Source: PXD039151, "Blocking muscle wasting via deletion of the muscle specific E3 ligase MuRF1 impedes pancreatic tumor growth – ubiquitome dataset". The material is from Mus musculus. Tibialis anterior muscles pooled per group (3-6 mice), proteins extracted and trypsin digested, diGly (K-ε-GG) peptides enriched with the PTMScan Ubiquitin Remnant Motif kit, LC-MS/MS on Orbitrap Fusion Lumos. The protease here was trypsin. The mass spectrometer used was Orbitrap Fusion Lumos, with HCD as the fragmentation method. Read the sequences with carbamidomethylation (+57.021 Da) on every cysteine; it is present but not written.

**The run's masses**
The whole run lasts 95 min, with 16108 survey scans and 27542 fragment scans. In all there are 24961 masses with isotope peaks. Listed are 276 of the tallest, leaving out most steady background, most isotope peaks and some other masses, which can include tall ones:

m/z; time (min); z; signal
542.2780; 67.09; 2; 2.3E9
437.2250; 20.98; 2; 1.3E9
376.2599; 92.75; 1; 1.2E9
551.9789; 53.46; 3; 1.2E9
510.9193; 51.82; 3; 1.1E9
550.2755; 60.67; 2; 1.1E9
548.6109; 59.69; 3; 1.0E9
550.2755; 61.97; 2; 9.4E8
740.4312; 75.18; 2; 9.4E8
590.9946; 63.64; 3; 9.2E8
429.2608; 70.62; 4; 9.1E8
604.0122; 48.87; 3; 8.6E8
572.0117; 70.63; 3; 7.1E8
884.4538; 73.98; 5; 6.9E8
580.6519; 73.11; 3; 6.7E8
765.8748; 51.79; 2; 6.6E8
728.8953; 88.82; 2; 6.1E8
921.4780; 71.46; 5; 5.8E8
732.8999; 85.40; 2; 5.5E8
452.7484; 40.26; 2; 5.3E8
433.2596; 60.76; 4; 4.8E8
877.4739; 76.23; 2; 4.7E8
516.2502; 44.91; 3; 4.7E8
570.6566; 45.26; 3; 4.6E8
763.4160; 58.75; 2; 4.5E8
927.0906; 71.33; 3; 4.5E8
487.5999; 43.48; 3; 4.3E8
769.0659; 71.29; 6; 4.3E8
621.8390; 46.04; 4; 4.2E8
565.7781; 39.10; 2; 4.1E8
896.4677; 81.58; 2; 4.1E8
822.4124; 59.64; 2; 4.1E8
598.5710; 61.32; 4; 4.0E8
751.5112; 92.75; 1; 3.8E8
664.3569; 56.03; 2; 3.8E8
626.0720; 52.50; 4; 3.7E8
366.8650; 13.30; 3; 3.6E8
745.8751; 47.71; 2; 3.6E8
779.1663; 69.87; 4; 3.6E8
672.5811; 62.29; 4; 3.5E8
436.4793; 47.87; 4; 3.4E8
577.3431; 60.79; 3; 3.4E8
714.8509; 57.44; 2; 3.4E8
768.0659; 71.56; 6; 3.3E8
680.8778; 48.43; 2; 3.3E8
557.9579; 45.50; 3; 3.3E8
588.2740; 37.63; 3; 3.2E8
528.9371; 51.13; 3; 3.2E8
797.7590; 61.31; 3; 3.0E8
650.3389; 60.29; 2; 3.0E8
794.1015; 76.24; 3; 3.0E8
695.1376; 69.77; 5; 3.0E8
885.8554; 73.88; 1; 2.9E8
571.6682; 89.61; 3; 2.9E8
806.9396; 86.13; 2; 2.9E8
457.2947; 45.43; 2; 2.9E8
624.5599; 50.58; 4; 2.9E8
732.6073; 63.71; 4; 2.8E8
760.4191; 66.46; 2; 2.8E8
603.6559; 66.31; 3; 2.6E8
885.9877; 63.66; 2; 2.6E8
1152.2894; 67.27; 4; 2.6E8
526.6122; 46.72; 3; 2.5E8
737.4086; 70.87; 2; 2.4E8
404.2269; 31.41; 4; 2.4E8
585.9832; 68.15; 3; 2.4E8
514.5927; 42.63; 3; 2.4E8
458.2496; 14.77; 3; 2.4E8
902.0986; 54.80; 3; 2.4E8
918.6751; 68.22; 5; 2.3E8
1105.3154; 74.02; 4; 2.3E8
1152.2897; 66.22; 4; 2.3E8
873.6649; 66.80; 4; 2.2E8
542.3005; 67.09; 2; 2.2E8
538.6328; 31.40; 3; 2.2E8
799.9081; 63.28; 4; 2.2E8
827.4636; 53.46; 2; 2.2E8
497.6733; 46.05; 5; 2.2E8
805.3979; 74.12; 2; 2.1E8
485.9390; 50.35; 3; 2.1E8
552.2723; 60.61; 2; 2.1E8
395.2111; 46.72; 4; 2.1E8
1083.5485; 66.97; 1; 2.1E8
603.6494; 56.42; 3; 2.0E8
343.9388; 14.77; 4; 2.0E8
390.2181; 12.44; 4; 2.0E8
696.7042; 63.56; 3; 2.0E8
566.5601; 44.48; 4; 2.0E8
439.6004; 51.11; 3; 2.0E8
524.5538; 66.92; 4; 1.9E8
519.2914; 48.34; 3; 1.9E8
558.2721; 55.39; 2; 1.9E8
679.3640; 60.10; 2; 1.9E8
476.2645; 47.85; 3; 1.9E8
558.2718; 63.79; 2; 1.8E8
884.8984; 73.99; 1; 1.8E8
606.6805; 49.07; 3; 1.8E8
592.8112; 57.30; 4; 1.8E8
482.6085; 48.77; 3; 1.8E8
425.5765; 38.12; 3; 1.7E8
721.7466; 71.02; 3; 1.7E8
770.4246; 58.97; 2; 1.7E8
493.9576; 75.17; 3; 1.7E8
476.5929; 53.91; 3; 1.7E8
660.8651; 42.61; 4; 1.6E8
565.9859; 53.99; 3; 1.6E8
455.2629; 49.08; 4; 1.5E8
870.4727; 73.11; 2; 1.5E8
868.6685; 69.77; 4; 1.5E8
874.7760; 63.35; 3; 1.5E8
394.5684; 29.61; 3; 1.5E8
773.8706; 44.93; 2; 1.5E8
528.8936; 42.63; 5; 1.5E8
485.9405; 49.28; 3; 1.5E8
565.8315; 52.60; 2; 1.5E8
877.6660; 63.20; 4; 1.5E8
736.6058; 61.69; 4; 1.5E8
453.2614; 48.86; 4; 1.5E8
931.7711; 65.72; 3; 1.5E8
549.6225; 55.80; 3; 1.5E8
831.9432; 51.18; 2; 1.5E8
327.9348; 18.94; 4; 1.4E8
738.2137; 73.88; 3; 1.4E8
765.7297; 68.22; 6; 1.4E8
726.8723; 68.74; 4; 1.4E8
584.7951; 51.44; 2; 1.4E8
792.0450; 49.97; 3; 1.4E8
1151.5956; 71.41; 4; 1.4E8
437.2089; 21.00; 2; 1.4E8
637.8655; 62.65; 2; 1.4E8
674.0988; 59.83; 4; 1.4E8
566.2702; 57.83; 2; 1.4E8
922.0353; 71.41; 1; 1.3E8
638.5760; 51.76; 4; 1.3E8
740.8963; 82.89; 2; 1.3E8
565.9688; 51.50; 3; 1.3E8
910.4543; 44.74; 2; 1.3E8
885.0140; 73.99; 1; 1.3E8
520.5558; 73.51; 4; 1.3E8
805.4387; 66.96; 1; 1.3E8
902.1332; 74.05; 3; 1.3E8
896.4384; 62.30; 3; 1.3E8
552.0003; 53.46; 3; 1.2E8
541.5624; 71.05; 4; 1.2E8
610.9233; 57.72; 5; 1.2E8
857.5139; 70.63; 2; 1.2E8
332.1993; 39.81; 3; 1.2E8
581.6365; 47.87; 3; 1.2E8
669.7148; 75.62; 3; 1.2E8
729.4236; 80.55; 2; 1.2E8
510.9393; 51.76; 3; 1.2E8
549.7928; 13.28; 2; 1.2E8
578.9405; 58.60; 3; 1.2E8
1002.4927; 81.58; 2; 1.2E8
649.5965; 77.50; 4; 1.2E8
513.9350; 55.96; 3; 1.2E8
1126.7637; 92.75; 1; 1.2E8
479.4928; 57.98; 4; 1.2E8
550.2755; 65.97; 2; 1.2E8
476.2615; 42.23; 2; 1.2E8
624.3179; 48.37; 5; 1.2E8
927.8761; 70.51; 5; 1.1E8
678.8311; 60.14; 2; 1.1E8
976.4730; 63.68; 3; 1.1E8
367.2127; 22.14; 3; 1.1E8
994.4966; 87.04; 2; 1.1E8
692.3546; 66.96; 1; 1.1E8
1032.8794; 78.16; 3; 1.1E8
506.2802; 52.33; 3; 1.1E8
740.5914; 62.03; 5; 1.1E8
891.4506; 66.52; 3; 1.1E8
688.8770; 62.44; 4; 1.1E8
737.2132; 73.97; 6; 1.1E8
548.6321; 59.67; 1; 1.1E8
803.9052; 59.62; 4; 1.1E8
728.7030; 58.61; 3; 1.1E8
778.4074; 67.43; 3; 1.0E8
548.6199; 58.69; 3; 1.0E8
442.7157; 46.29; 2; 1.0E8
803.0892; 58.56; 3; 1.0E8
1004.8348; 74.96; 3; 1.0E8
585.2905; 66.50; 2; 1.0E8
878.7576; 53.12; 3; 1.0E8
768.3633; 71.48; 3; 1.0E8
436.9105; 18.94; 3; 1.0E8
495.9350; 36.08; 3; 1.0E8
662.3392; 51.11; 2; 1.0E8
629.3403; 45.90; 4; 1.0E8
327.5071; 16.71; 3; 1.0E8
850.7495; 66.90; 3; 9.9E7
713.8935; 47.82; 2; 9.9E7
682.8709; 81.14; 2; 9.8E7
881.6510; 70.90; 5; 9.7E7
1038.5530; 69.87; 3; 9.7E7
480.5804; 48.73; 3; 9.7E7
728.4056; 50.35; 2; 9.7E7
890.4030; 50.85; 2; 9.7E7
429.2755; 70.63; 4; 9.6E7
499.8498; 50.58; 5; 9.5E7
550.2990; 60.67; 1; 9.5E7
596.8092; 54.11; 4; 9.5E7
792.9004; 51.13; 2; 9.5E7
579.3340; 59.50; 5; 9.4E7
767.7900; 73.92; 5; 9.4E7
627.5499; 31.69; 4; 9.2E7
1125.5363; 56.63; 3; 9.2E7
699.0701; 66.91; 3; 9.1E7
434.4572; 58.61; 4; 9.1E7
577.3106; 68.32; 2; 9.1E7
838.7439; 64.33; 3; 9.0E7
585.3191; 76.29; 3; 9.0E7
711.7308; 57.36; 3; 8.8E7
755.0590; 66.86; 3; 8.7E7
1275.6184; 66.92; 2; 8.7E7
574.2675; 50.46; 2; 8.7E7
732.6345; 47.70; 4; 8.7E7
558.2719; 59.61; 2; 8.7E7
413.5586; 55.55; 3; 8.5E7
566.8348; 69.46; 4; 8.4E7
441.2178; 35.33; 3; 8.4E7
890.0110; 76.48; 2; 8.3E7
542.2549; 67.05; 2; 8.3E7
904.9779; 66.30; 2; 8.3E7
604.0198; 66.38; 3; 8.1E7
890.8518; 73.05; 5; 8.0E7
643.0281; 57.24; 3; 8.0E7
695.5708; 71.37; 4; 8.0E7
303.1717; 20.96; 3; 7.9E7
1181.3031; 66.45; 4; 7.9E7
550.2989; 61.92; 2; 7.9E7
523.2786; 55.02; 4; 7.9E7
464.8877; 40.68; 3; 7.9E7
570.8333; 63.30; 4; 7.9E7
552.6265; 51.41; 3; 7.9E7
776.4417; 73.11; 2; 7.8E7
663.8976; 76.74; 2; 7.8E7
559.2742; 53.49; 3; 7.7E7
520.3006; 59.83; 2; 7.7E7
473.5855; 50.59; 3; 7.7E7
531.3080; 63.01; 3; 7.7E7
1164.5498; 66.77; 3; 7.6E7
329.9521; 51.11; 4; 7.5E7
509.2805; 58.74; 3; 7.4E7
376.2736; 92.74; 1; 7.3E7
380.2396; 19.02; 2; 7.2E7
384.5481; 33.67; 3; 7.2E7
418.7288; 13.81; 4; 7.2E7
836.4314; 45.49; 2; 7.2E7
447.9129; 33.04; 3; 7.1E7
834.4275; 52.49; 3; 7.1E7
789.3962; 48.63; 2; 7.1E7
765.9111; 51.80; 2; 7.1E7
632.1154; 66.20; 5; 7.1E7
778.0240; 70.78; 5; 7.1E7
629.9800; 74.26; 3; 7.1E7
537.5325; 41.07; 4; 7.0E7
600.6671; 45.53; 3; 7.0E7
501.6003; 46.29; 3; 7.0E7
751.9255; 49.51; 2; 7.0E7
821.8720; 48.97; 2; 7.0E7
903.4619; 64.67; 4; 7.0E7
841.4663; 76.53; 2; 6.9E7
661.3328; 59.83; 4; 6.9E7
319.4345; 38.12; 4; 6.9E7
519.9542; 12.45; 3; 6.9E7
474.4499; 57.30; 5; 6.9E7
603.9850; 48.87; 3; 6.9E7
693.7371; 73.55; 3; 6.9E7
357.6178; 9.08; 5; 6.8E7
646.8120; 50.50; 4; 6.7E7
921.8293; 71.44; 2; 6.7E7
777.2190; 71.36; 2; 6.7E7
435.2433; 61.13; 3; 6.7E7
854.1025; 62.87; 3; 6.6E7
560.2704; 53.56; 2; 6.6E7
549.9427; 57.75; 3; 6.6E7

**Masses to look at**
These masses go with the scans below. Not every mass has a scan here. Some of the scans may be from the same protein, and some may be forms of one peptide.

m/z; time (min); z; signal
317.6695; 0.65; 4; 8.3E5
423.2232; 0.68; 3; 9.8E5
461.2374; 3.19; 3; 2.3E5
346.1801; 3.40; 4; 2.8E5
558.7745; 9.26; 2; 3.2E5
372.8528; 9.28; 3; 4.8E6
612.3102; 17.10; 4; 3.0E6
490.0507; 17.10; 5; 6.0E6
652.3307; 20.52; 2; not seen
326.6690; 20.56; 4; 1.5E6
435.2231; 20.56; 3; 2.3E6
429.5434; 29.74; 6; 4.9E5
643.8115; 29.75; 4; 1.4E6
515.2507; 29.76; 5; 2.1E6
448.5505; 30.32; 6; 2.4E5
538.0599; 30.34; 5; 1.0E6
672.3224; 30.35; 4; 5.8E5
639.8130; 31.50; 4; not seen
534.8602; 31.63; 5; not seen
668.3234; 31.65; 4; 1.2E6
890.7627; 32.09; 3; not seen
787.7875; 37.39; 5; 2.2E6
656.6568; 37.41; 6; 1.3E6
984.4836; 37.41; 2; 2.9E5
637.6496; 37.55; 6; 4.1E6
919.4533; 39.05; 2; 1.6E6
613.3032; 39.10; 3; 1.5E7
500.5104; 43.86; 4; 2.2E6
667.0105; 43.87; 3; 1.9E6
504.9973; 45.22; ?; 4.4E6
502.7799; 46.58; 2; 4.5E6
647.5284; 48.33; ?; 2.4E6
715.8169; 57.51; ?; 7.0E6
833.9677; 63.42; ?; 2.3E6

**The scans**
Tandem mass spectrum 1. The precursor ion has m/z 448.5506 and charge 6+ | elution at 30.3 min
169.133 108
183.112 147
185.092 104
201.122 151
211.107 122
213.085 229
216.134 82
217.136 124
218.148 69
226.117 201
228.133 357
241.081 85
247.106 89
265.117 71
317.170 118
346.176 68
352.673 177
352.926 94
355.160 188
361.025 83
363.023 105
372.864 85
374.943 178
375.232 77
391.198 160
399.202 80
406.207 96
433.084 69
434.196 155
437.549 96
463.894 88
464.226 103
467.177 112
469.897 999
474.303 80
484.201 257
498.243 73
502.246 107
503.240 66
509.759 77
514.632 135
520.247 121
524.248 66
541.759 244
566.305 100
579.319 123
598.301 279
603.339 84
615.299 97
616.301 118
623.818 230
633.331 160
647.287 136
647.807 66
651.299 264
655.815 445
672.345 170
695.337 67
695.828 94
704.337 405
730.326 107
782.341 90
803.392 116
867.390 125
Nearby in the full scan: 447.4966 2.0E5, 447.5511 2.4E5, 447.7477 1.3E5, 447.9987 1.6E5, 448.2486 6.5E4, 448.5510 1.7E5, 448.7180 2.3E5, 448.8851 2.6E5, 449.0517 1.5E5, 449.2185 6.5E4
Leading candidate: LNYK(gg)PQEEYPDLSKHNNHM(ox)AK
Confidence: 99%
Runners-up: -
Annotation:
469.897  y12+++
655.815  y11++
704.337  y12++
228.133  b2+
598.301  y10++
484.201  internal-PQEE
541.759  y9++
623.818  y11-CH4SO++
213.085  internal-PD
226.117  internal-PQ
355.160  internal-PQE
672.345  y12-CH4SO++
391.198  b3+
633.331  b4+
434.196  y7++
201.122  y2-NH3+
867.390  y7+
211.107  b2-NH3+
520.247  internal-NYK(gg)
317.170  b4++
616.301  b4-NH3+
803.392  y7-CH4SO+
730.326  y6+
502.246  y4+
185.092  internal-PD-CO
566.305  y10-CH4SO++
406.207  internal-YK(gg)
437.549  y11+++
695.828  y12-NH3++
216.134  internal-SK
399.202  y10+++
509.759  y9-CH4SO++
498.243  y8++
218.148  y2+
695.337  y12-H2O++
524.248  y13+++

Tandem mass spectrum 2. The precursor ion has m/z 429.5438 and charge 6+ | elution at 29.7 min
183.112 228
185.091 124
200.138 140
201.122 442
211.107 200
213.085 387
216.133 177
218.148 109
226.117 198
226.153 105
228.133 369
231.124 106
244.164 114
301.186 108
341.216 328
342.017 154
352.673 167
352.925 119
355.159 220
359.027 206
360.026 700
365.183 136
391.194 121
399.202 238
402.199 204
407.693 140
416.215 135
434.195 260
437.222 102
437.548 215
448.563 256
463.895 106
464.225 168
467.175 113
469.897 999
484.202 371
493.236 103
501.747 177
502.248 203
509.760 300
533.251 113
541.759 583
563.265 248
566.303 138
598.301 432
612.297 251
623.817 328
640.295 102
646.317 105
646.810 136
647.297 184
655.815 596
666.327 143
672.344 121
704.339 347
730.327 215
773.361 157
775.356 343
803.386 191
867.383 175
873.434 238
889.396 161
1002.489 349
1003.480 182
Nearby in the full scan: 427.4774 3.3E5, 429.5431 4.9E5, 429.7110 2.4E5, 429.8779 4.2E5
Relative to scan 1, this peptide measures about 114.04 Da lighter. Recurring here: that scan's y7++, y9++, y10++, y10+++, y11++, y11+++, y12++ and y12+++.
Leading candidate: LNYKPQEEYPDLSKHNNHM(ox)AK
Confidence: 99%
Runners-up: -
Annotation:
469.897  y12+++
655.815  y11++
541.759  y9++
201.122  y2-NH3+
598.301  y10++
213.085  internal-PD
484.202  internal-PQEE
228.133  b2+
1002.489  b8+
704.339  y12++
623.817  y11-CH4SO++
509.760  y9-CH4SO++
434.195  y7++
399.202  y10+++
873.434  b7+
355.159  internal-PQE
730.327  y6+
437.548  y11+++
402.199  y7-CH4SO++
502.248  y4+
211.107  b2-NH3+
226.117  internal-PQ
803.386  y7-CH4SO+
647.297  y11-NH3++
216.133  internal-SK
501.747  b8++
867.383  y7+
666.327  y6-CH4SO+
200.138  a2+
566.303  y10-CH4SO++
646.810  y11-H2O++
365.183  y3+
185.091  internal-PD-CO
672.344  y12-CH4SO++
391.194  b3+
533.251  y9-NH3++
218.148  y2+
301.186  y3-CH4SO+
226.153  internal-KP
493.236  b8-NH3++
437.222  b7++

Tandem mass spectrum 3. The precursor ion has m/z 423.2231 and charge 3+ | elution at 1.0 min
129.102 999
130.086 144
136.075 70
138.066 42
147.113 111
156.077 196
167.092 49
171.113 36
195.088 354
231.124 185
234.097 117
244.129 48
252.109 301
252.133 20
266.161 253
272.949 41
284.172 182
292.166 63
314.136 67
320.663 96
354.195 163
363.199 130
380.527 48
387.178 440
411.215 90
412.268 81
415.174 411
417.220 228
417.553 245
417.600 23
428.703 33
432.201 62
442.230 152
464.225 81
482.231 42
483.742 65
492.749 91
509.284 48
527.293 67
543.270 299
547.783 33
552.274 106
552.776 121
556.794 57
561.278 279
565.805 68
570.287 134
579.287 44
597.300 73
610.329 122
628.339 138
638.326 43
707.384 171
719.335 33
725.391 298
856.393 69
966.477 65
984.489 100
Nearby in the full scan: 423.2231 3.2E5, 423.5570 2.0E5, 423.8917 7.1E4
Leading candidate: HGGYKPTDKHK
Confidence: 99%
Runners-up: -
Annotation:
129.102  y1-H2O+
387.178  a4+
415.174  b4+
195.088  b2+
252.109  b3+
543.270  b5+
725.391  y6+
561.278  b10++
266.161  y2-H2O+
417.553  parent-NH3+++
417.220  parent-H2O+++
284.172  y2+
707.384  y6-H2O+
354.195  y6-H2O++
442.230  internal-KPTD
130.086  y1-NH3+
628.339  y5+
363.199  y6++
610.329  y5-H2O+
552.776  b10-H2O++ iso1
234.097  b3-H2O+
147.113  y1+
552.274  b10-H2O++
984.489  b9+
320.663  b6++
492.749  b9++
412.268  y3+
136.075  imm(Y)
856.393  b8+
565.805  y10++
527.293  y4+
314.136  internal-PTD
483.742  b9-H2O++
966.477  b9-H2O+
292.166  internal-YK
556.794  y10-H2O++
167.092  a2+
244.129  internal-DK
509.284  y4-H2O+
579.287  internal-PTDKH
428.703  b8++

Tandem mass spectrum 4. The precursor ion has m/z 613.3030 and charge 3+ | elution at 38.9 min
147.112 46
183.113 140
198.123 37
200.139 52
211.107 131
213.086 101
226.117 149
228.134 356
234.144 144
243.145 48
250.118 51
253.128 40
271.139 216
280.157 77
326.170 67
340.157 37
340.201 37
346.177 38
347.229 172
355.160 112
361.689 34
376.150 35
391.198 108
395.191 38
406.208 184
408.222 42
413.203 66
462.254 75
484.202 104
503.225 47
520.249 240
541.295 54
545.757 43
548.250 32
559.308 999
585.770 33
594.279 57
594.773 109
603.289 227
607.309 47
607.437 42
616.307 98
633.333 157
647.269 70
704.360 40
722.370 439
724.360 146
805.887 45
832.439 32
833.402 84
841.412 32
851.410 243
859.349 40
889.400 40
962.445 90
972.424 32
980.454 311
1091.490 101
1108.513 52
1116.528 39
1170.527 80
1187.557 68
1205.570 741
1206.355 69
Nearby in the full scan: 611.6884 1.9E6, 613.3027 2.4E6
Relative to scan 1, the neutral mass is about 848.37 Da lighter. The peaks in common include scan 1's b2+, b3+ and b4+. Shifted by that mass, divided by the ion's charge: that scan's y12++ to 280.157 (y5++ here).
Leading candidate: LNYK(gg)PQEEYPDLSK
Confidence: 99%
Runners-up: -
Annotation:
559.308  y5+
1205.570  y10+
722.370  y6+
228.134  b2+
980.454  y8+
851.410  y7+
520.249  internal-NYK(gg)
603.289  y10++
406.208  internal-YK(gg)
347.229  y3+
633.333  b4+
226.117  internal-PQ
724.360  y11++
234.144  y2+
211.107  b2-NH3+
355.160  internal-PQE
594.773  y10-NH3++
391.198  b3+
484.202  internal-PQEE
1091.490  y9-NH3+
213.086  internal-PD
616.307  b4-NH3+
962.445  y8-H2O+
833.402  y7-H2O+
280.157  y5++
462.254  y4+
647.269  internal-PQEEY
1187.557  y10-H2O+
326.170  internal-PDL
413.203  internal-PDLS
594.279  y10-H2O++
541.295  y5-H2O+
1108.513  y9+
200.139  a2+
147.112  y1+
805.887  y12++
545.757  y9-H2O++
704.360  y6-H2O+
1116.528  b8+
198.123  internal-PQ-CO
376.150  internal-YPD
361.689  y6++
841.412  b6-NH3+

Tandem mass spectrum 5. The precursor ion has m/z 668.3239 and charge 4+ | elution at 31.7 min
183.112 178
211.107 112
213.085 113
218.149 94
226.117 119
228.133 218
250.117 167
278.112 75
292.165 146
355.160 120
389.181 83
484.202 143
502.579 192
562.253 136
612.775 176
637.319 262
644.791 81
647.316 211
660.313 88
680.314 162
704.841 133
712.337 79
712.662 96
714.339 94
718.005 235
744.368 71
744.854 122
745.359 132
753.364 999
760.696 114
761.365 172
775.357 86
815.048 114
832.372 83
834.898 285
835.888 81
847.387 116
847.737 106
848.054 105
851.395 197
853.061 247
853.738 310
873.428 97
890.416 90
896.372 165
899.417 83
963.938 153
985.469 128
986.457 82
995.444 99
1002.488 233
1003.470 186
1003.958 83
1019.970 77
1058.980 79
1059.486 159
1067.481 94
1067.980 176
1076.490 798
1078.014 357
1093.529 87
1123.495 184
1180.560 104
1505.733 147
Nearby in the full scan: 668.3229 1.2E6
Relative to scan 1, the neutral mass is about 15.99 Da lighter. The peaks in common include scan 1's b2+ and y2+. Moved by the same mass: scan 1's y6+ to 714.339, y7+ to 851.395.
Leading candidate: LNYKPQEEYPDLSK(gg)HNNHMAK
Confidence: 99%
Runners-up: -
Annotation:
753.364  y12++
1076.490  y17++
834.898  y13++
853.061  y20+++
718.005  y17+++
1002.488  b8+
228.133  b2+
647.316  y10++
851.395  y7+
502.579  y12+++
1067.980  y17-NH3++
250.117  internal-NY-CO
680.314  b11-H2O++
963.938  y15++
1505.733  y12+
292.165  internal-YK
484.202  internal-PQEE
704.841  y11++
745.359  y12-NH3++ iso1
985.469  b8-NH3+
744.854  y12-NH3++
355.160  internal-PQE
226.117  internal-PQ
760.696  y18+++
815.048  y19+++
213.085  internal-PD
211.107  b2-NH3+
1180.560  y9+
218.149  y2+
1067.481  y17-H2O++
714.339  y6+
890.416  y14-H2O++
1093.529  y8+
899.417  y14++
278.112  internal-NY
744.368  y12-H2O++
Likely co-fragmented peptide: LTGAVMHYGNM(ox)K (2+, m/z 669.32): b8+ 873.428, y7+ 896.372, y8+ 995.444, y10+ 1123.495

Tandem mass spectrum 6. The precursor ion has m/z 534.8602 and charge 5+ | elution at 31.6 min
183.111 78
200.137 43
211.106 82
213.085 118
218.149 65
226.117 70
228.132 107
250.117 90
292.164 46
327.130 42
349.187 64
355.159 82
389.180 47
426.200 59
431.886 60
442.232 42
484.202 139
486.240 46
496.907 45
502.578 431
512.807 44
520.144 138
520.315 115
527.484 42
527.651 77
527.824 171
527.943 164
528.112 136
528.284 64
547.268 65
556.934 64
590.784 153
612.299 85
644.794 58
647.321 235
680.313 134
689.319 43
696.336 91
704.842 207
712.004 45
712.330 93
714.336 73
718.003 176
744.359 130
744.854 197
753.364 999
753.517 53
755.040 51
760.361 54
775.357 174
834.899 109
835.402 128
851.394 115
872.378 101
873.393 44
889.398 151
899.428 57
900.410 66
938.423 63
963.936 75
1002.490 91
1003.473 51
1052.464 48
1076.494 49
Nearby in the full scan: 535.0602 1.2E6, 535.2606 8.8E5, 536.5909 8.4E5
The same neutral mass as scan 5, in a different charge state and at about the same time. Recurring here: scan 5's y11++, y12++, y12+++, y13++, y14++, y15++, y17++ and y17+++.
Leading candidate: LNYKPQEEYPDLSK(gg)HNNHMAK
Confidence: 99%
Runners-up: -
Annotation:
753.364  y12++
502.578  y12+++
647.321  y10++
704.842  y11++
744.854  y12-NH3++
718.003  y17+++
590.784  y9++
484.202  internal-PQEE
680.313  b11-H2O++
744.359  y12-H2O++
835.402  y13++ iso1
213.085  internal-PD
851.394  y7+
834.899  y13++
228.132  b2+
1002.490  b8+
696.336  y11-NH3++
211.106  b2-NH3+
355.159  internal-PQE
963.936  y15++
714.336  y6+
226.117  internal-PQ
547.268  y8++
218.149  y2+
349.187  y3+
556.934  y13+++
431.886  y10+++
426.200  y7++
899.428  y14++
1076.494  y17++
486.240  y4+
292.164  internal-YK
689.319  b11++
200.137  a2+

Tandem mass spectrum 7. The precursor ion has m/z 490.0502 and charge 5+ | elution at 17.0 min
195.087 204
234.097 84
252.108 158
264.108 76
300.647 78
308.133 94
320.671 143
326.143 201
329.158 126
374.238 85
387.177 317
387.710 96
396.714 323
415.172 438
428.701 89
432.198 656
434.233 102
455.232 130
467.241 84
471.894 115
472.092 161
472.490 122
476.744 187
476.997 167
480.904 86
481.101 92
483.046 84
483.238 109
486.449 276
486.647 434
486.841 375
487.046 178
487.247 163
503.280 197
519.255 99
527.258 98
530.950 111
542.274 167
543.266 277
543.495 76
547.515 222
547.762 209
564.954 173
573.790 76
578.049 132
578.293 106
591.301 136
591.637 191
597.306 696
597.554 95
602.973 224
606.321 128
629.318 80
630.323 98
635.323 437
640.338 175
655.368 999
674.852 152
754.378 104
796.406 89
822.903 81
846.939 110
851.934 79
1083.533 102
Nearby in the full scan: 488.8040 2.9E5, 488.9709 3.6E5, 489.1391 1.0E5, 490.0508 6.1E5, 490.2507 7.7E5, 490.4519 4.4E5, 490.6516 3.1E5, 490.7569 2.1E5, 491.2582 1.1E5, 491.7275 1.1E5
Against scan 3, this peptide measures about 1178.57 Da heavier. Recurring here: scan 3's b2+, b3+, b4+, b5+ and b8++.
Leading candidate: HGGYKPTDK(gg)HKTDLNHENLK
Confidence: 50%
Runners-up: HGGYK(gg)PTDKHKTDLNHENLK [45%]
The fragments leave the site open.
Annotation, taking the likeliest candidate:
597.306  y10-H2O++
415.172  b4+
635.323  y15+++
486.647  parent-NH3^5
387.177  a4+
543.266  b5+
486.449  parent-H2O^5
602.973  b15+++
195.087  b2+
503.280  y4+
640.338  y5+
564.954  b14+++
542.274  y9++
252.108  b3+
674.852  y11++
320.671  y5++
455.232  b11+++
606.321  y10++
530.950  y12+++
483.238  y8-NH3++
754.378  y6+
434.233  y7++
1083.533  y9+
527.258  b13+++
428.701  b8++
374.238  y3+
234.097  b3-H2O+

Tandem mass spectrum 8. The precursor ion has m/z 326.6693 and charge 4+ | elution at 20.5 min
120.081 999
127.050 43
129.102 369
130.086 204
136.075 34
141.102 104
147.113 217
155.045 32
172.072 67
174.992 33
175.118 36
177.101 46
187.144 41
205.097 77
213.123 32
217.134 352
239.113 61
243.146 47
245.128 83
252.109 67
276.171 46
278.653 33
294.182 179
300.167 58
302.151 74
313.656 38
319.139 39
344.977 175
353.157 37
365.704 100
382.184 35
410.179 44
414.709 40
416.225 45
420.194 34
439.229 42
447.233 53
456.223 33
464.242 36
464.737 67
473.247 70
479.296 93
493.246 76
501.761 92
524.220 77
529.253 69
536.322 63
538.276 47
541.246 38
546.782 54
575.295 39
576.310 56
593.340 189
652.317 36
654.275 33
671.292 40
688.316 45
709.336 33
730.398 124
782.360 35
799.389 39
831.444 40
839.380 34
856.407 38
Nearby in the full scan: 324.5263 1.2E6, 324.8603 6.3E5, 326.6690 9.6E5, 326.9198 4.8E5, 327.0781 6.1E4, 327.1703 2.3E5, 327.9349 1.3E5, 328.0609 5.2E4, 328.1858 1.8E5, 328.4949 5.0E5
Leading candidate: PFGNTHNK(gg)FK
Confidence: 99%
Runners-up: -
Annotation:
120.081  imm(F)
129.102  y1-H2O+
217.134  a2+
147.113  y1+
130.086  y1-NH3+
294.182  y2+
501.761  y7++
245.128  b2+
205.097  internal-FG
493.246  y7-NH3++
302.151  b3+
172.072  internal-GN
252.109  internal-HN
536.322  y3+
239.113  internal-TH
177.101  internal-FG-CO
276.171  y2-H2O+
410.179  internal-GNTH
319.139  b6-NH3++
353.157  internal-NTH

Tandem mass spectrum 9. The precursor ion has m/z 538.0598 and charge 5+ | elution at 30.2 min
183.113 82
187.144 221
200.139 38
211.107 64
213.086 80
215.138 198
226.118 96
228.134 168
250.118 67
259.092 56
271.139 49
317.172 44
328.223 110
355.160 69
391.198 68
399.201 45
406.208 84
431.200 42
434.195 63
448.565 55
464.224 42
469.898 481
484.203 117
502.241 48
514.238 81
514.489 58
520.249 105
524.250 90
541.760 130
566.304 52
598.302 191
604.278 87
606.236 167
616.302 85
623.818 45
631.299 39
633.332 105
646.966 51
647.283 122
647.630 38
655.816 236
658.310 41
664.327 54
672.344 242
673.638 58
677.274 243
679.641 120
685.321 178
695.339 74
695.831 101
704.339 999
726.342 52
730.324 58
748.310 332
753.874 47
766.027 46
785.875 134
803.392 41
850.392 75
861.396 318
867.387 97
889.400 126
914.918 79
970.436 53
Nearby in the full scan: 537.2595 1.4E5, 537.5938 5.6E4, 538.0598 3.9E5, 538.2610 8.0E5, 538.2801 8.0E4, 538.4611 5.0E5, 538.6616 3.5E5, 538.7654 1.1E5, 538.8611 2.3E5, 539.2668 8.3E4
Same neutral mass as scan 1, at another charge and at about the same time. Recurring here: that scan's y7++, y9++, y10++, y10+++, y11++, y12++, y12+++ and y13+++.
Leading candidate: LNYK(gg)PQEEYPDLSKHNNHM(ox)AK
Confidence: 99%
Runners-up: -
Annotation:
704.339  y12++
469.898  y12+++
672.344  y12-CH4SO++
655.816  y11++
598.302  y10++
685.321  y17+++
228.134  b2+
785.875  y13++
541.760  y9++
484.203  internal-PQEE
633.332  b4+
520.249  internal-NYK(gg)
695.831  y12-NH3++
867.387  y7+
226.118  internal-PQ
524.250  y13+++
616.302  b4-NH3+
406.208  internal-YK(gg)
213.086  internal-PD
914.918  y15++
850.392  y14++
695.339  y12-H2O++
355.160  internal-PQE
391.198  b3+
211.107  b2-NH3+
434.195  y7++
730.324  y6+
259.092  internal-EE
970.436  y16-NH3++
566.304  y10-CH4SO++
502.241  y4+
753.874  y13-CH4SO++
766.027  y18+++
623.818  y11-CH4SO++
399.201  y10+++
317.172  b4++
803.392  y7-CH4SO+
631.299  b9-H2O++
200.139  a2+

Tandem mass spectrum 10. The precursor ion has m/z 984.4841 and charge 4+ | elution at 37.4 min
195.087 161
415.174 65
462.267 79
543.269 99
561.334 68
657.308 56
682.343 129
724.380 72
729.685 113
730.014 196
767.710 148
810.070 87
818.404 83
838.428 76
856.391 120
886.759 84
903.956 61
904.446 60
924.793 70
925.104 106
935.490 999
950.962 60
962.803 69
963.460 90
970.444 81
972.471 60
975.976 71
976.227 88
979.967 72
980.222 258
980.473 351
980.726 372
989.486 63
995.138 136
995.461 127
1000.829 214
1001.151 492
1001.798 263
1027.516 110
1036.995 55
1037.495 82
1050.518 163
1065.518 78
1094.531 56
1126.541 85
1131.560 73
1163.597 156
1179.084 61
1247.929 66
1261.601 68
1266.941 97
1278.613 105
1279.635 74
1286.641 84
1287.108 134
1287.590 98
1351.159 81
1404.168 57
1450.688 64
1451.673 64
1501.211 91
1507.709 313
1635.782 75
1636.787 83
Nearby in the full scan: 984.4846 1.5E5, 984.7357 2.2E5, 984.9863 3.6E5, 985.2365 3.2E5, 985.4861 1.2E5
Against scan 3, the neutral mass is about 2667.26 Da heavier. The peaks in common include scan 3's b2+, b4+, b5+ and b8+.
Leading candidate: HGGYKPTDKHK(gg)TDLNHENLKGGDDLDPNYVLSSR
Confidence: 60%
Runners-up: HGGYKPTDK(gg)HKTDLNHENLKGGDDLDPNYVLSSR [20%]; HGGYK(gg)PTDKHKTDLNHENLKGGDDLDPNYVLSSR [15%]
The fragments leave the site open.
Annotation, taking the likeliest candidate:
935.490  y8+
980.726  parent-NH3++++ iso2
980.473  parent-NH3++++ iso1
1507.709  y14+
980.222  parent-NH3++++
1000.829  b26+++
730.014  b18+++ iso1
1050.518  y9+
195.087  b2+
1163.597  y10+
682.343  b11++
856.391  b8+
729.685  b18+++
1278.613  y11+
543.269  b5+
963.460  b16-H2O++
810.070  b20+++
1286.641  y23++
1636.787  y15+ iso1
818.404  y15++
1037.495  b17++ iso1
462.267  y4+
1065.518  y27+++
838.428  y7+
1635.782  y15+
1131.560  y29+++
979.967  parent-H2O++++
561.334  y5+
1261.601  y11-NH3+
415.174  b4+
1450.688  y13+
903.956  b15++
972.471  b16++
1036.995  b17++

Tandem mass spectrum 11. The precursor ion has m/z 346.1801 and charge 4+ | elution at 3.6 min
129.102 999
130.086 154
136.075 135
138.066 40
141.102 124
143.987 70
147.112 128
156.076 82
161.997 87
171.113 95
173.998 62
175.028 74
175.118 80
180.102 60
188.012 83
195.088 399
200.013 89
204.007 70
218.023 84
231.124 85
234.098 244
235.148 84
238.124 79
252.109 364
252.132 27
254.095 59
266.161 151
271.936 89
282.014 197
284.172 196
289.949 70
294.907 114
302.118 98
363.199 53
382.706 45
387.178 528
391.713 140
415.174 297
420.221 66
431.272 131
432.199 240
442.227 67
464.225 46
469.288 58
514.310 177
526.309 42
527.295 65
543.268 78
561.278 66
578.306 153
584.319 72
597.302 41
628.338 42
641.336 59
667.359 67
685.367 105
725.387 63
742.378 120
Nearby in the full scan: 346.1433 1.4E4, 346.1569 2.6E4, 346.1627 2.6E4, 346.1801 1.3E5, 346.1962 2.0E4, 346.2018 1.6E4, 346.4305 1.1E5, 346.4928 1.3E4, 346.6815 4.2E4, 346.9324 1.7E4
Compared with scan 3, the neutral mass is about 114.04 Da heavier. Shared peaks include that scan's b2+, b3+, b4+, b5+, y1+ and y2+. Moved by the same mass, divided by the ion's charge: scan 3's y3+ to 526.309, y4+ to 641.336, y5+ to 742.378, y6++ to 420.221.
Leading candidate: HGGYKPTDK(gg)HK
Confidence: 95%
Runners-up: -
Annotation:
129.102  y1-H2O+
387.178  a4+
195.088  b2+
252.109  b3+
415.174  b4+
234.098  b3-H2O+
284.172  y2+
130.086  y1-NH3+
266.161  y2-H2O+
136.075  imm(Y)
147.112  y1+
742.378  y5+
543.268  b5+
442.227  internal-KPTD
420.221  y6++
641.336  y4+
526.309  y3+

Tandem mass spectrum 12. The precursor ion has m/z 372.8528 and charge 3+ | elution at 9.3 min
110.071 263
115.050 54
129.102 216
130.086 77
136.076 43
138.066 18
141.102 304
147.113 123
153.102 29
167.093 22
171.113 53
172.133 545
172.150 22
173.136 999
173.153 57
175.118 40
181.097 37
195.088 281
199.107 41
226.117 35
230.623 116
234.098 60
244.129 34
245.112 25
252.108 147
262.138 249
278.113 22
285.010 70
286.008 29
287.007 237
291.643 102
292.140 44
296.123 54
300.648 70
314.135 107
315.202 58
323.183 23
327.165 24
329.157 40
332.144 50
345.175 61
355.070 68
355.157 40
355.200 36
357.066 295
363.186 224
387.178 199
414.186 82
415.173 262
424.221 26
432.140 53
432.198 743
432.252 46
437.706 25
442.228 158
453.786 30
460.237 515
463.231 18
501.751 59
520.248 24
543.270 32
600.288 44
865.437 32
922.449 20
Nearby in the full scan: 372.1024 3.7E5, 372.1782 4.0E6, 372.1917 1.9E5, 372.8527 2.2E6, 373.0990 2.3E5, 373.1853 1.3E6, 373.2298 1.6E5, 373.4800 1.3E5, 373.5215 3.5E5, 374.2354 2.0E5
Relative to scan 11, the neutral mass is about 265.15 Da lighter. The peaks in common include that scan's b2+, b3+, b4+ and y1+.
Leading candidate: HGGYK(gg)PTDK
Confidence: 99%
Runners-up: -
Annotation:
460.237  y4+
195.088  b2+
110.071  imm(H)
415.173  b4+
262.138  y2+
363.186  y3+
129.102  y1-H2O+
387.178  a4+
442.228  y4-H2O+
252.108  b3+
147.113  y1+
230.623  y4++
314.135  internal-PTD
130.086  y1-NH3+
345.175  y3-H2O+
234.098  b3-H2O+
296.123  internal-PTD-H2O
136.076  imm(Y)
329.157  b5++
244.129  y2-H2O+
865.437  y6+
424.221  y6-H2O++
245.112  y2-NH3+
520.248  internal-GGYK(gg)
327.165  y8+++
167.093  a2+
278.113  internal-GGY
922.449  y7+
463.231  internal-GYK(gg)

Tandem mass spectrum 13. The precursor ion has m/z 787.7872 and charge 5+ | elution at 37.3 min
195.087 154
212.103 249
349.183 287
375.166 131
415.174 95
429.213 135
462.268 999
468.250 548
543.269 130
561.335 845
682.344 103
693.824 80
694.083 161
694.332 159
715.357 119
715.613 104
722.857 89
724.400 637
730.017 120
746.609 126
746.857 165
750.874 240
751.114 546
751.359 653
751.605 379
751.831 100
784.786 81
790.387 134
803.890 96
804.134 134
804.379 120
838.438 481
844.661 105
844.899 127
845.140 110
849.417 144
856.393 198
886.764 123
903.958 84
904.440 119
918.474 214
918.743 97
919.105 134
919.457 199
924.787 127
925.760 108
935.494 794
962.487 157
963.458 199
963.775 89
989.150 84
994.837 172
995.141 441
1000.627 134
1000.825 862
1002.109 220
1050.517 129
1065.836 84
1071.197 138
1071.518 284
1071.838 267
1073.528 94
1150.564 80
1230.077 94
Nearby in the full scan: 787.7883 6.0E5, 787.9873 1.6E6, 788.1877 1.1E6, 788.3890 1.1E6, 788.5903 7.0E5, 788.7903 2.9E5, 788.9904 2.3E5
Compared with scan 11, this peptide measures about 2553.21 Da heavier. Recurring here: scan 11's b2+, b4+ and b5+.
Leading candidate: HGGYKPTDKHK(gg)TDLNHENLKGGDDLDPNYVLSSR
Confidence: 55%
Runners-up: HGGYKPTDK(gg)HKTDLNHENLKGGDDLDPNYVLSSR [35%]
The fragments leave the site open.
Annotation, taking the likeliest candidate:
462.268  y4+
1000.825  b26+++
561.335  y5+
935.494  y8+
724.400  y6+
468.250  y8++
838.438  y7+
349.183  y3+
212.103  internal-PN
918.474  y8-NH3+
963.458  b16-H2O++
856.393  b8+
962.487  b25+++
195.087  b2+
1071.197  b28+++
790.387  b13++
375.166  internal-PNY
543.269  b5+
1050.517  y9+
924.787  b24+++
682.344  b11++
415.174  b4+
903.958  b15++
1150.564  b19++

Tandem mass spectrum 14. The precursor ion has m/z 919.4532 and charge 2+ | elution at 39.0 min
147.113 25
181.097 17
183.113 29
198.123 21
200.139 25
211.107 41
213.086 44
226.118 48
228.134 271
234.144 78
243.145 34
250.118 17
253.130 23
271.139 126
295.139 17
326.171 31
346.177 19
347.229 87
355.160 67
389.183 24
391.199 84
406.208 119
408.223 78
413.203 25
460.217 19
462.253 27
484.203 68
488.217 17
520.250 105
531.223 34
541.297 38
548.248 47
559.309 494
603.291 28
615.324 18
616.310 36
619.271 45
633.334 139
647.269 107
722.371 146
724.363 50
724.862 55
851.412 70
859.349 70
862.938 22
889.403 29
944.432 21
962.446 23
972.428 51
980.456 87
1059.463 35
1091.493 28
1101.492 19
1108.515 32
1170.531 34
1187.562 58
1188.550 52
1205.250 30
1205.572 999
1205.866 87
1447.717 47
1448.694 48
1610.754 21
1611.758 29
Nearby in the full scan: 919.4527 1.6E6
Same neutral mass as scan 4, at another charge and at about the same time. Recurring here: scan 4's y5+, y6+, y7+, y8+, y9+, y10+, y10++ and y11++.
Leading candidate: LNYK(gg)PQEEYPDLSK
Confidence: 99%
Runners-up: -
Annotation:
1205.572  y10+
559.309  y5+
228.134  b2+
722.371  y6+
633.334  b4+
406.208  internal-YK(gg)
647.269  internal-PQEEY
520.250  internal-NYK(gg)
347.229  y3+
980.456  y8+
391.199  b3+
234.144  y2+
851.412  y7+
484.203  internal-PQEE
355.160  internal-PQE
1187.562  y10-H2O+
724.862  y11++ iso1
1188.550  y10-NH3+
724.363  y11++
226.118  internal-PQ
1447.717  y11+
213.086  internal-PD
211.107  b2-NH3+
541.297  y5-H2O+
616.310  b4-NH3+
1108.515  y9+
326.171  internal-PDL
1611.758  y12+ iso1
603.291  y10++
1091.493  y9-NH3+
462.253  y4+
200.139  a2+
147.113  y1+
413.203  internal-PDLS
962.446  y8-H2O+
198.123  internal-PQ-CO
1610.754  y12+
615.324  b4-H2O+

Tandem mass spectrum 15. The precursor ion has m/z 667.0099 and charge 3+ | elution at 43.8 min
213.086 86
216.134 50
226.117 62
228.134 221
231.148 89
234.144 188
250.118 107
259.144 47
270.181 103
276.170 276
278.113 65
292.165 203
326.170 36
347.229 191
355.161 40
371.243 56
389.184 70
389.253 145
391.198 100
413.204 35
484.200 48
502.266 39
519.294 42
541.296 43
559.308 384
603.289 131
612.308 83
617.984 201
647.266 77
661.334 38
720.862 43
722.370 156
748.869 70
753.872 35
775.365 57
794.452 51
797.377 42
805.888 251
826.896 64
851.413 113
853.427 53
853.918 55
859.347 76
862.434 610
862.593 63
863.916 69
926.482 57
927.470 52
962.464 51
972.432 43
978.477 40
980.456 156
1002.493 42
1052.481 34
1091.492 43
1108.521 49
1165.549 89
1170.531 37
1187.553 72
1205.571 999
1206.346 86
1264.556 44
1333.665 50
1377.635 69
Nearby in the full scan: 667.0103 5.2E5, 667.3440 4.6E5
Relative to scan 14, the neutral mass is about 161.12 Da heavier. Shared peaks include scan 14's y3+, y5+, y6+, y7+, y8+, y9+, y10+ and y10++. Shifted by that mass: scan 14's b2+ to 389.253 (b3+ here), b4+ to 794.452 (b6+ here).
Leading candidate: FKLNYKPQEEYPDLSK
Confidence: 99%
Runners-up: -
Annotation:
1205.571  y10+
862.434  y14++
559.308  y5+
276.170  b2+
805.888  y13++
228.134  internal-LN
292.165  internal-YK
617.984  y15+++
347.229  y3+
234.144  y2+
722.370  y6+
980.456  y8+
389.253  b3+
603.289  y10++
851.413  y7+
250.118  internal-NY-CO
391.198  internal-LNY
213.086  internal-PD
647.266  internal-PQEEY
1187.553  y10-H2O+
748.869  y12++
278.113  internal-NY
826.896  b13++
226.117  internal-PQ
926.482  y15++
371.243  b3-H2O+
853.918  y14-NH3++
853.427  y14-H2O++
794.452  b6+
1333.665  y11+
216.134  y2-H2O+
1108.521  y9+
484.200  internal-PQEE
259.144  b2-NH3+
1091.492  y9-NH3+
720.862  b11++
541.296  y5-H2O+
519.294  internal-KLNY
797.377  y13-NH3++
355.161  internal-PQE
661.334  parent-NH3+++
326.170  internal-PDL
413.204  internal-PDLS

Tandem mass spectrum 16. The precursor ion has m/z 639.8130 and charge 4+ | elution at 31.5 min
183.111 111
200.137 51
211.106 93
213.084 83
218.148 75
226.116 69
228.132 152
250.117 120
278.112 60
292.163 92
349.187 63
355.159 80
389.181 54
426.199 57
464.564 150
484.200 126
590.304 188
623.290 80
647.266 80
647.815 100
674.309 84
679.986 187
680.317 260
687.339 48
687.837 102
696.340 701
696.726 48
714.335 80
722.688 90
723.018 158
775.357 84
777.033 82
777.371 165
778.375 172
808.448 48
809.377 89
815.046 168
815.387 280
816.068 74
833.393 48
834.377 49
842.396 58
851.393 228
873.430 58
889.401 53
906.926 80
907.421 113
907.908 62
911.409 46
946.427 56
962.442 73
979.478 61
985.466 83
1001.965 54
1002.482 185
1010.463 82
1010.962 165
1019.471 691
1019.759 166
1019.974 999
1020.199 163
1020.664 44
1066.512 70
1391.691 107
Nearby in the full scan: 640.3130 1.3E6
Relative to scan 2, this peptide measures about 16.00 Da lighter. Recurring here: scan 2's b2+, b7+, b8+ and y2+. Moved by the same mass, divided by the ion's charge: scan 2's y3+ to 349.187, y6+ to 714.335, y7+ to 851.393, y7++ to 426.199, y10++ to 590.304.
Leading candidate: LNYKPQEEYPDLSKHNNHMAK
Confidence: 99%
Runners-up: -
Annotation:
1019.974  y17++ iso1
696.340  y12++
1019.471  y17++
815.387  y20+++ iso1
680.317  b11-H2O++
851.393  y7+
590.304  y10++
679.986  y17+++
1002.482  b8+
815.046  y20+++
1010.962  y17-NH3++
777.371  y19+++ iso1
723.018  y18+++ iso1
228.132  b2+
464.564  y12+++
484.200  internal-PQEE
250.117  internal-NY-CO
907.421  y15++ iso1
1391.691  y12+
687.837  y12-NH3++
647.815  y11++
211.106  b2-NH3+
292.163  internal-YK
722.688  y18+++
985.466  b8-NH3+
213.084  internal-PD
1010.463  y17-H2O++
777.033  y19+++
647.266  internal-PQEEY
355.159  internal-PQE
623.290  b10-NH3++
714.335  y6+
906.926  y15++
218.148  y2+
962.442  y16-NH3++
1066.512  y9+
226.116  internal-PQ
349.187  y3+
979.478  y8+
278.112  internal-NY
842.396  y14++
873.430  b7+
426.199  y7++
200.137  a2+
834.377  y7-NH3+
687.339  y12-H2O++
833.393  y14-H2O++

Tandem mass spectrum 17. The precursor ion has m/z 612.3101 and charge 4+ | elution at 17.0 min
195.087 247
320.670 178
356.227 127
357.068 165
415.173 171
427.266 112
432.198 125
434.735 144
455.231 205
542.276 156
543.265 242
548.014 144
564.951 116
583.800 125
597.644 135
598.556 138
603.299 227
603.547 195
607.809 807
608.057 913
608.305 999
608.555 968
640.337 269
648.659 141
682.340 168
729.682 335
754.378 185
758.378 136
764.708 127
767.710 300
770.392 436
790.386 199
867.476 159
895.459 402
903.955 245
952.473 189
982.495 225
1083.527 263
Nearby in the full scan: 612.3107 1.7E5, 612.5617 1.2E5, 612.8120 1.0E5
Against scan 11, this peptide measures about 1064.52 Da heavier. The peaks in common include that scan's b2+, b4+ and b5+. Shifted by that mass, divided by the ion's charge: scan 11's y6++ to 952.473 (y15++ here).
Leading candidate: HGGYKPTDKHK(gg)TDLNHENLK
Confidence: 55%
Runners-up: HGGYKPTDK(gg)HKTDLNHENLK [35%]; HGGYK(gg)PTDKHKTDLNHENLK [10%]
The fragments leave the site open.
Annotation, taking the likeliest candidate:
608.305  parent-NH3++++ iso1
608.555  parent-NH3++++ iso2
608.057  parent-NH3++++
607.809  parent-H2O++++
770.392  y19+++
895.459  y14-NH3++
729.682  b18+++
640.337  y5+
1083.527  y9+
195.087  b2+
903.955  b15++
543.265  b5+
982.495  y8+
455.231  b11+++
790.386  b13++
952.473  y15++
754.378  y6+
320.670  b6++
415.173  b4+
682.340  b11++
867.476  y7+
542.276  y9++
648.659  b16+++
356.227  y3-H2O+
564.951  b14+++

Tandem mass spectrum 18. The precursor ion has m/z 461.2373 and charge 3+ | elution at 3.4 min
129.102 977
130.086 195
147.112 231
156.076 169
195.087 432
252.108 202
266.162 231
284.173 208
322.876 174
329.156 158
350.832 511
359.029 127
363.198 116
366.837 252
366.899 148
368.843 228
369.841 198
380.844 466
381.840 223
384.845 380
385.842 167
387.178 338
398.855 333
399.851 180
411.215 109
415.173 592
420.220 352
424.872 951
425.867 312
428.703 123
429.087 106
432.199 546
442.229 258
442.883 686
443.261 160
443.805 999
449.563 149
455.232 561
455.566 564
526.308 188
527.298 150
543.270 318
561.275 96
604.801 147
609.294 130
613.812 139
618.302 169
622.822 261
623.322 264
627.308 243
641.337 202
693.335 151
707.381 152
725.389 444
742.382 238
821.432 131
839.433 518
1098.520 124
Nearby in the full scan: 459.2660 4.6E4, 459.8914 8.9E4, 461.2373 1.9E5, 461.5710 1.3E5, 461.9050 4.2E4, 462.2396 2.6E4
The same neutral mass as scan 11, in a different charge state and at about the same time. The peaks in common include that scan's b4+, b5+, y1+, y2+, y3+, y4+, y5+ and y6++.
Leading candidate: HGGYKPTDK(gg)HK
Confidence: 99%
Runners-up: -
Annotation:
129.102  y1-H2O+
415.173  b4+
455.566  parent-NH3+++
455.232  parent-H2O+++
839.433  y6+
195.087  b2+
420.220  y6++
387.178  a4+
543.270  b5+
623.322  y4-H2O+
622.822  y10++
442.229  internal-KPTD
742.382  y5+
147.112  y1+
266.162  y2-H2O+
284.173  y2+
641.337  y4+
252.108  b3+
130.086  y1-NH3+
526.308  y3+
618.302  b10++
693.335  internal-PTDK(gg)H
613.812  y10-H2O++
821.432  y6-H2O+
609.294  b10-H2O++
1098.520  b9+
428.703  b8++
411.215  y6-H2O++

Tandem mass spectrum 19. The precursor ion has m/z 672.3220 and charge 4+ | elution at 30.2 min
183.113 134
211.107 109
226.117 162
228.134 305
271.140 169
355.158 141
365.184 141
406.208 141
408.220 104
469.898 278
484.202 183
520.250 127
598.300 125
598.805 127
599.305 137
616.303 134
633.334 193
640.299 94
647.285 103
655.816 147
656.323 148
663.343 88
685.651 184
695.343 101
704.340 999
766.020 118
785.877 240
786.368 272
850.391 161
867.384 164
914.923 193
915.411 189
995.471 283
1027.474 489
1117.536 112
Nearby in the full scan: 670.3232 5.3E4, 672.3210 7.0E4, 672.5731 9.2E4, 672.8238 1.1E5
The same neutral mass as scan 1, in a different charge state and at about the same time. Recurring here: scan 1's b2+, b4+, y7+, y10++, y11++, y12++ and y12+++.
Leading candidate: LNYK(gg)PQEEYPDLSKHNNHM(ox)AK
Confidence: 99%
Runners-up: -
Annotation:
704.340  y12++
1027.474  y17++
228.134  b2+
995.471  y8+
469.898  y12+++
785.877  y13++
914.923  y15++
633.334  b4+
484.202  internal-PQEE
867.384  y7+
226.117  internal-PQ
850.391  y14++
656.323  parent-CH4SO++++
655.816  y11++
355.158  internal-PQE
406.208  internal-YK(gg)
365.184  y3+
599.305  y10++ iso2
616.303  b4-NH3+
520.250  internal-NYK(gg)
598.805  y10++ iso1
598.300  y10++
766.020  y18+++
211.107  b2-NH3+
695.343  y12-H2O++
640.299  b9++

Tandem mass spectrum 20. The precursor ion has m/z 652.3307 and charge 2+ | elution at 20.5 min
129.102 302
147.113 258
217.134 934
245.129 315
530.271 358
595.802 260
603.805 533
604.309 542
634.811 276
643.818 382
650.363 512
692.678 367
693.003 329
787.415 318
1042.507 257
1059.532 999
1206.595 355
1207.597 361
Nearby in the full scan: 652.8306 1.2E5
Leading candidate: PFGNTHNK(gg)FK
Confidence: 99%
Runners-up: -
Annotation:
1059.532  y8+
217.134  a2+
604.309  y9++ iso1
603.805  y9++
650.363  y4+
643.818  parent-NH3++
1207.597  y9+ iso1
530.271  y8++
1206.595  y9+
787.415  y5+
245.129  b2+
129.102  y1-H2O+
147.113  y1+
1042.507  y8-NH3+

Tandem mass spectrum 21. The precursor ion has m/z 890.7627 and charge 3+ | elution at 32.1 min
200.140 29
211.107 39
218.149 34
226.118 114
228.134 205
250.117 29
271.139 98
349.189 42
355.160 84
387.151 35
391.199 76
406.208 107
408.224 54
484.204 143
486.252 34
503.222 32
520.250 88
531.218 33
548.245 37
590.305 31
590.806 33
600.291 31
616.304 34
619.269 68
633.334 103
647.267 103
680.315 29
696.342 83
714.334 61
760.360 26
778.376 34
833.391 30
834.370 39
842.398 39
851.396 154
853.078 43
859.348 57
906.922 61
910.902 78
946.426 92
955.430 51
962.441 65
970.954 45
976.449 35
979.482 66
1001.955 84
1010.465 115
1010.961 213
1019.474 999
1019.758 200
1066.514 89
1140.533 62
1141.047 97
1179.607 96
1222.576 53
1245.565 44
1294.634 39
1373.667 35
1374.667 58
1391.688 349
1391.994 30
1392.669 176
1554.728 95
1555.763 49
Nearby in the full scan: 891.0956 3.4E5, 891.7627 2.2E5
The same neutral mass as scan 5, at another charge and at about the same time. A modification may sit on another residue here, which would move the fragments between the two sites. The peaks in common include scan 5's b2+, y2+, y6+ and y7+.
Leading candidate: LNYK(gg)PQEEYPDLSKHNNHMAK
Confidence: 99%
Runners-up: -
Annotation:
1019.474  y17++
1391.688  y12+
1010.961  y17-NH3++
228.134  b2+
851.396  y7+
484.204  internal-PQEE
1010.465  y17-H2O++
226.118  internal-PQ
406.208  internal-YK(gg)
647.267  internal-PQEEY
633.334  b4+
1179.607  y10+
1554.728  y13+
1066.514  y9+
520.250  internal-NYK(gg)
355.160  internal-PQE
696.342  y12++
391.199  b3+
979.482  y8+
962.441  y16-NH3++
1140.533  y18++
714.334  y6+
906.922  y15++
1374.667  y12-NH3+
970.954  y16++
349.189  y3+
842.398  y14++
211.107  b2-NH3+
834.370  y7-NH3+
1294.634  y11+
1373.667  y12-H2O+
387.151  internal-QEE
616.304  b4-NH3+
486.252  y4+
218.149  y2+
590.806  y10++ iso1
590.305  y10++
600.291  y5+
833.391  y14-H2O++
680.315  b10-NH3++
200.140  a2+

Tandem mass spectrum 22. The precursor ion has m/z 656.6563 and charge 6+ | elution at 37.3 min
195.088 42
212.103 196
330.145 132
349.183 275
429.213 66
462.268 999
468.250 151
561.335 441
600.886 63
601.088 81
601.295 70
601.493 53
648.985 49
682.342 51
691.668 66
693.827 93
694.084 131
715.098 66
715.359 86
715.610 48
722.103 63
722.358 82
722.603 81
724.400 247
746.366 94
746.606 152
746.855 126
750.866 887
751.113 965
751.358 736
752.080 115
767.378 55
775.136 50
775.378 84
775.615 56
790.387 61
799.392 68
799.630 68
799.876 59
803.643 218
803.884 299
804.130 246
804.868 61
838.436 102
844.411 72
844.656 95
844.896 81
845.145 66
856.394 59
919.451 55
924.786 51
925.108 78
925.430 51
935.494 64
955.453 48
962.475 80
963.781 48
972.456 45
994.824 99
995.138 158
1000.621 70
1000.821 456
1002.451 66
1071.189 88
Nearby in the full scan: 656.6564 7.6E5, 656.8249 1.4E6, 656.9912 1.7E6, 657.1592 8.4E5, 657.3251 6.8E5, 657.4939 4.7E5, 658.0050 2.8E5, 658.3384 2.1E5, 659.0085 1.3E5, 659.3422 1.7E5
Leading candidate: HGGYKPTDKHK(gg)TDLNHENLKGGDDLDPNYVLSSR
Confidence: 50%
Runners-up: HGGYKPTDK(gg)HKTDLNHENLKGGDDLDPNYVLSSR [30%]; anything else [20%]
The fragments leave the site open.
Annotation, taking the likeliest candidate:
462.268  y4+
1000.821  b26+++
561.335  y5+
349.183  y3+
724.400  y6+
468.250  y8++
838.436  y7+
1071.189  b28+++
962.475  b25+++
691.668  b17+++
935.494  y8+
790.387  b13++
856.394  b8+
767.378  b19+++
682.342  b11++
924.786  b24+++
195.088  b2+

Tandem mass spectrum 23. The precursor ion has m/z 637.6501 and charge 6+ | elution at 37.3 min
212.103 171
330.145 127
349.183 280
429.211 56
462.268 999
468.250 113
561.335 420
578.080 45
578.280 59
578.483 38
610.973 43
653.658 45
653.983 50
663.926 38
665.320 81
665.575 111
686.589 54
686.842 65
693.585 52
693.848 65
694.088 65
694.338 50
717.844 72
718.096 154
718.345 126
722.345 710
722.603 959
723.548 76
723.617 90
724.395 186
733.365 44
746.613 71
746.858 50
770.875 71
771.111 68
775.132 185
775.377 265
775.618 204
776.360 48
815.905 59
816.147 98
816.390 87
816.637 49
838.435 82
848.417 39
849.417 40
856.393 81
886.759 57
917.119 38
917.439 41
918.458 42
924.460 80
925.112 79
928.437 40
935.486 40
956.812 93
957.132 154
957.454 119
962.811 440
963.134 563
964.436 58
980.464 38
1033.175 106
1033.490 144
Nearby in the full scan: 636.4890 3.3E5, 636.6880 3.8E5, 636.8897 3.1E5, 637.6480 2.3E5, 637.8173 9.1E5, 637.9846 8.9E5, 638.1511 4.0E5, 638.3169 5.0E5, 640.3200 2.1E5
Leading candidate: HGGYKPTDKHKTDLNHENLKGGDDLDPNYVLSSR
Confidence: 90%
Runners-up: -
Annotation:
462.268  y4+
962.811  b26+++
561.335  y5+
349.183  y3+
724.395  y6+
1033.490  y9-NH3+
468.250  y8++
1033.175  b28+++
838.435  y7+
856.393  b8+
924.460  b25+++
886.759  b24+++
653.658  b17+++
733.365  b13++
918.458  y8-NH3+
935.486  y8+
848.417  b23+++

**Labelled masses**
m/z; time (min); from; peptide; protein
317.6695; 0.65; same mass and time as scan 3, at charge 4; HGGYKPTDKHK; Ckm
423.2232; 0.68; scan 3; HGGYKPTDKHK; Ckm
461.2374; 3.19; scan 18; HGGYKPTDK(gg)HK; Ckm
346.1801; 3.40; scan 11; HGGYKPTDK(gg)HK; Ckm
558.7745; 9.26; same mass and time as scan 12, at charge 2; HGGYK(gg)PTDK; Ckm
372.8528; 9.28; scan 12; HGGYK(gg)PTDK; Ckm
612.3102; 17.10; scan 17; HGGYKPTDKHK(gg)TDLNHENLK (site uncertain); Ckm
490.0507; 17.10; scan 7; HGGYKPTDK(gg)HKTDLNHENLK (site uncertain); Ckm
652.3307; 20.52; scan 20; PFGNTHNK(gg)FK; Ckm
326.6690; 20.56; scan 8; PFGNTHNK(gg)FK; Ckm
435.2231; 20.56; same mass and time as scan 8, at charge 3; PFGNTHNK(gg)FK; Ckm
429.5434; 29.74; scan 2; LNYKPQEEYPDLSKHNNHM(ox)AK; Ckm
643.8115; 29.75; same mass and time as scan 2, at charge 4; LNYKPQEEYPDLSKHNNHM(ox)AK; Ckm
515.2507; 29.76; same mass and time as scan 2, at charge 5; LNYKPQEEYPDLSKHNNHM(ox)AK; Ckm
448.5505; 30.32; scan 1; LNYK(gg)PQEEYPDLSKHNNHM(ox)AK; Ckm
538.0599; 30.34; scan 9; LNYK(gg)PQEEYPDLSKHNNHM(ox)AK; Ckm
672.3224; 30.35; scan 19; LNYK(gg)PQEEYPDLSKHNNHM(ox)AK; Ckm
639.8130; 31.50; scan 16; LNYKPQEEYPDLSKHNNHMAK; Ckm
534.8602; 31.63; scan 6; LNYKPQEEYPDLSK(gg)HNNHMAK; Ckm
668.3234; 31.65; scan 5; LNYKPQEEYPDLSK(gg)HNNHMAK; Ckm
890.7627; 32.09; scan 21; LNYK(gg)PQEEYPDLSKHNNHMAK; Ckm
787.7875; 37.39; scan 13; HGGYKPTDKHK(gg)TDLNHENLKGGDDLDPNYVLSSR (site uncertain); Ckm
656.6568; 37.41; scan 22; HGGYKPTDKHK(gg)TDLNHENLKGGDDLDPNYVLSSR (uncertain); Ckm, if the peptide is right
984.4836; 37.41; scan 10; HGGYKPTDKHK(gg)TDLNHENLKGGDDLDPNYVLSSR (site uncertain); Ckm
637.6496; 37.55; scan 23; HGGYKPTDKHKTDLNHENLKGGDDLDPNYVLSSR; Ckm
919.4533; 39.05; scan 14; LNYK(gg)PQEEYPDLSK; Ckm
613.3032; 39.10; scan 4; LNYK(gg)PQEEYPDLSK; Ckm
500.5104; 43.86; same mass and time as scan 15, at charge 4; FKLNYKPQEEYPDLSK; Ckm
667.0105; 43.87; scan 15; FKLNYKPQEEYPDLSK; Ckm
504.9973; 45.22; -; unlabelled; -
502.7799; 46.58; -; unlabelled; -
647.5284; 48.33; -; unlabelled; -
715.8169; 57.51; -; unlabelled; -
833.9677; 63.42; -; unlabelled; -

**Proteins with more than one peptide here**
- Scans 1, 2, 3, 4, 5, 6, 7, 8, 9, 10, 11, 12, 13, 14, 15, 16, 17, 18, 19, 20, 21 and 23: 8 peptides of Creatine kinase M-type (Ckm, P07310). These scans cover residues 2-32 and 97-130 of its 381 residues. Scan 22 may belong here too.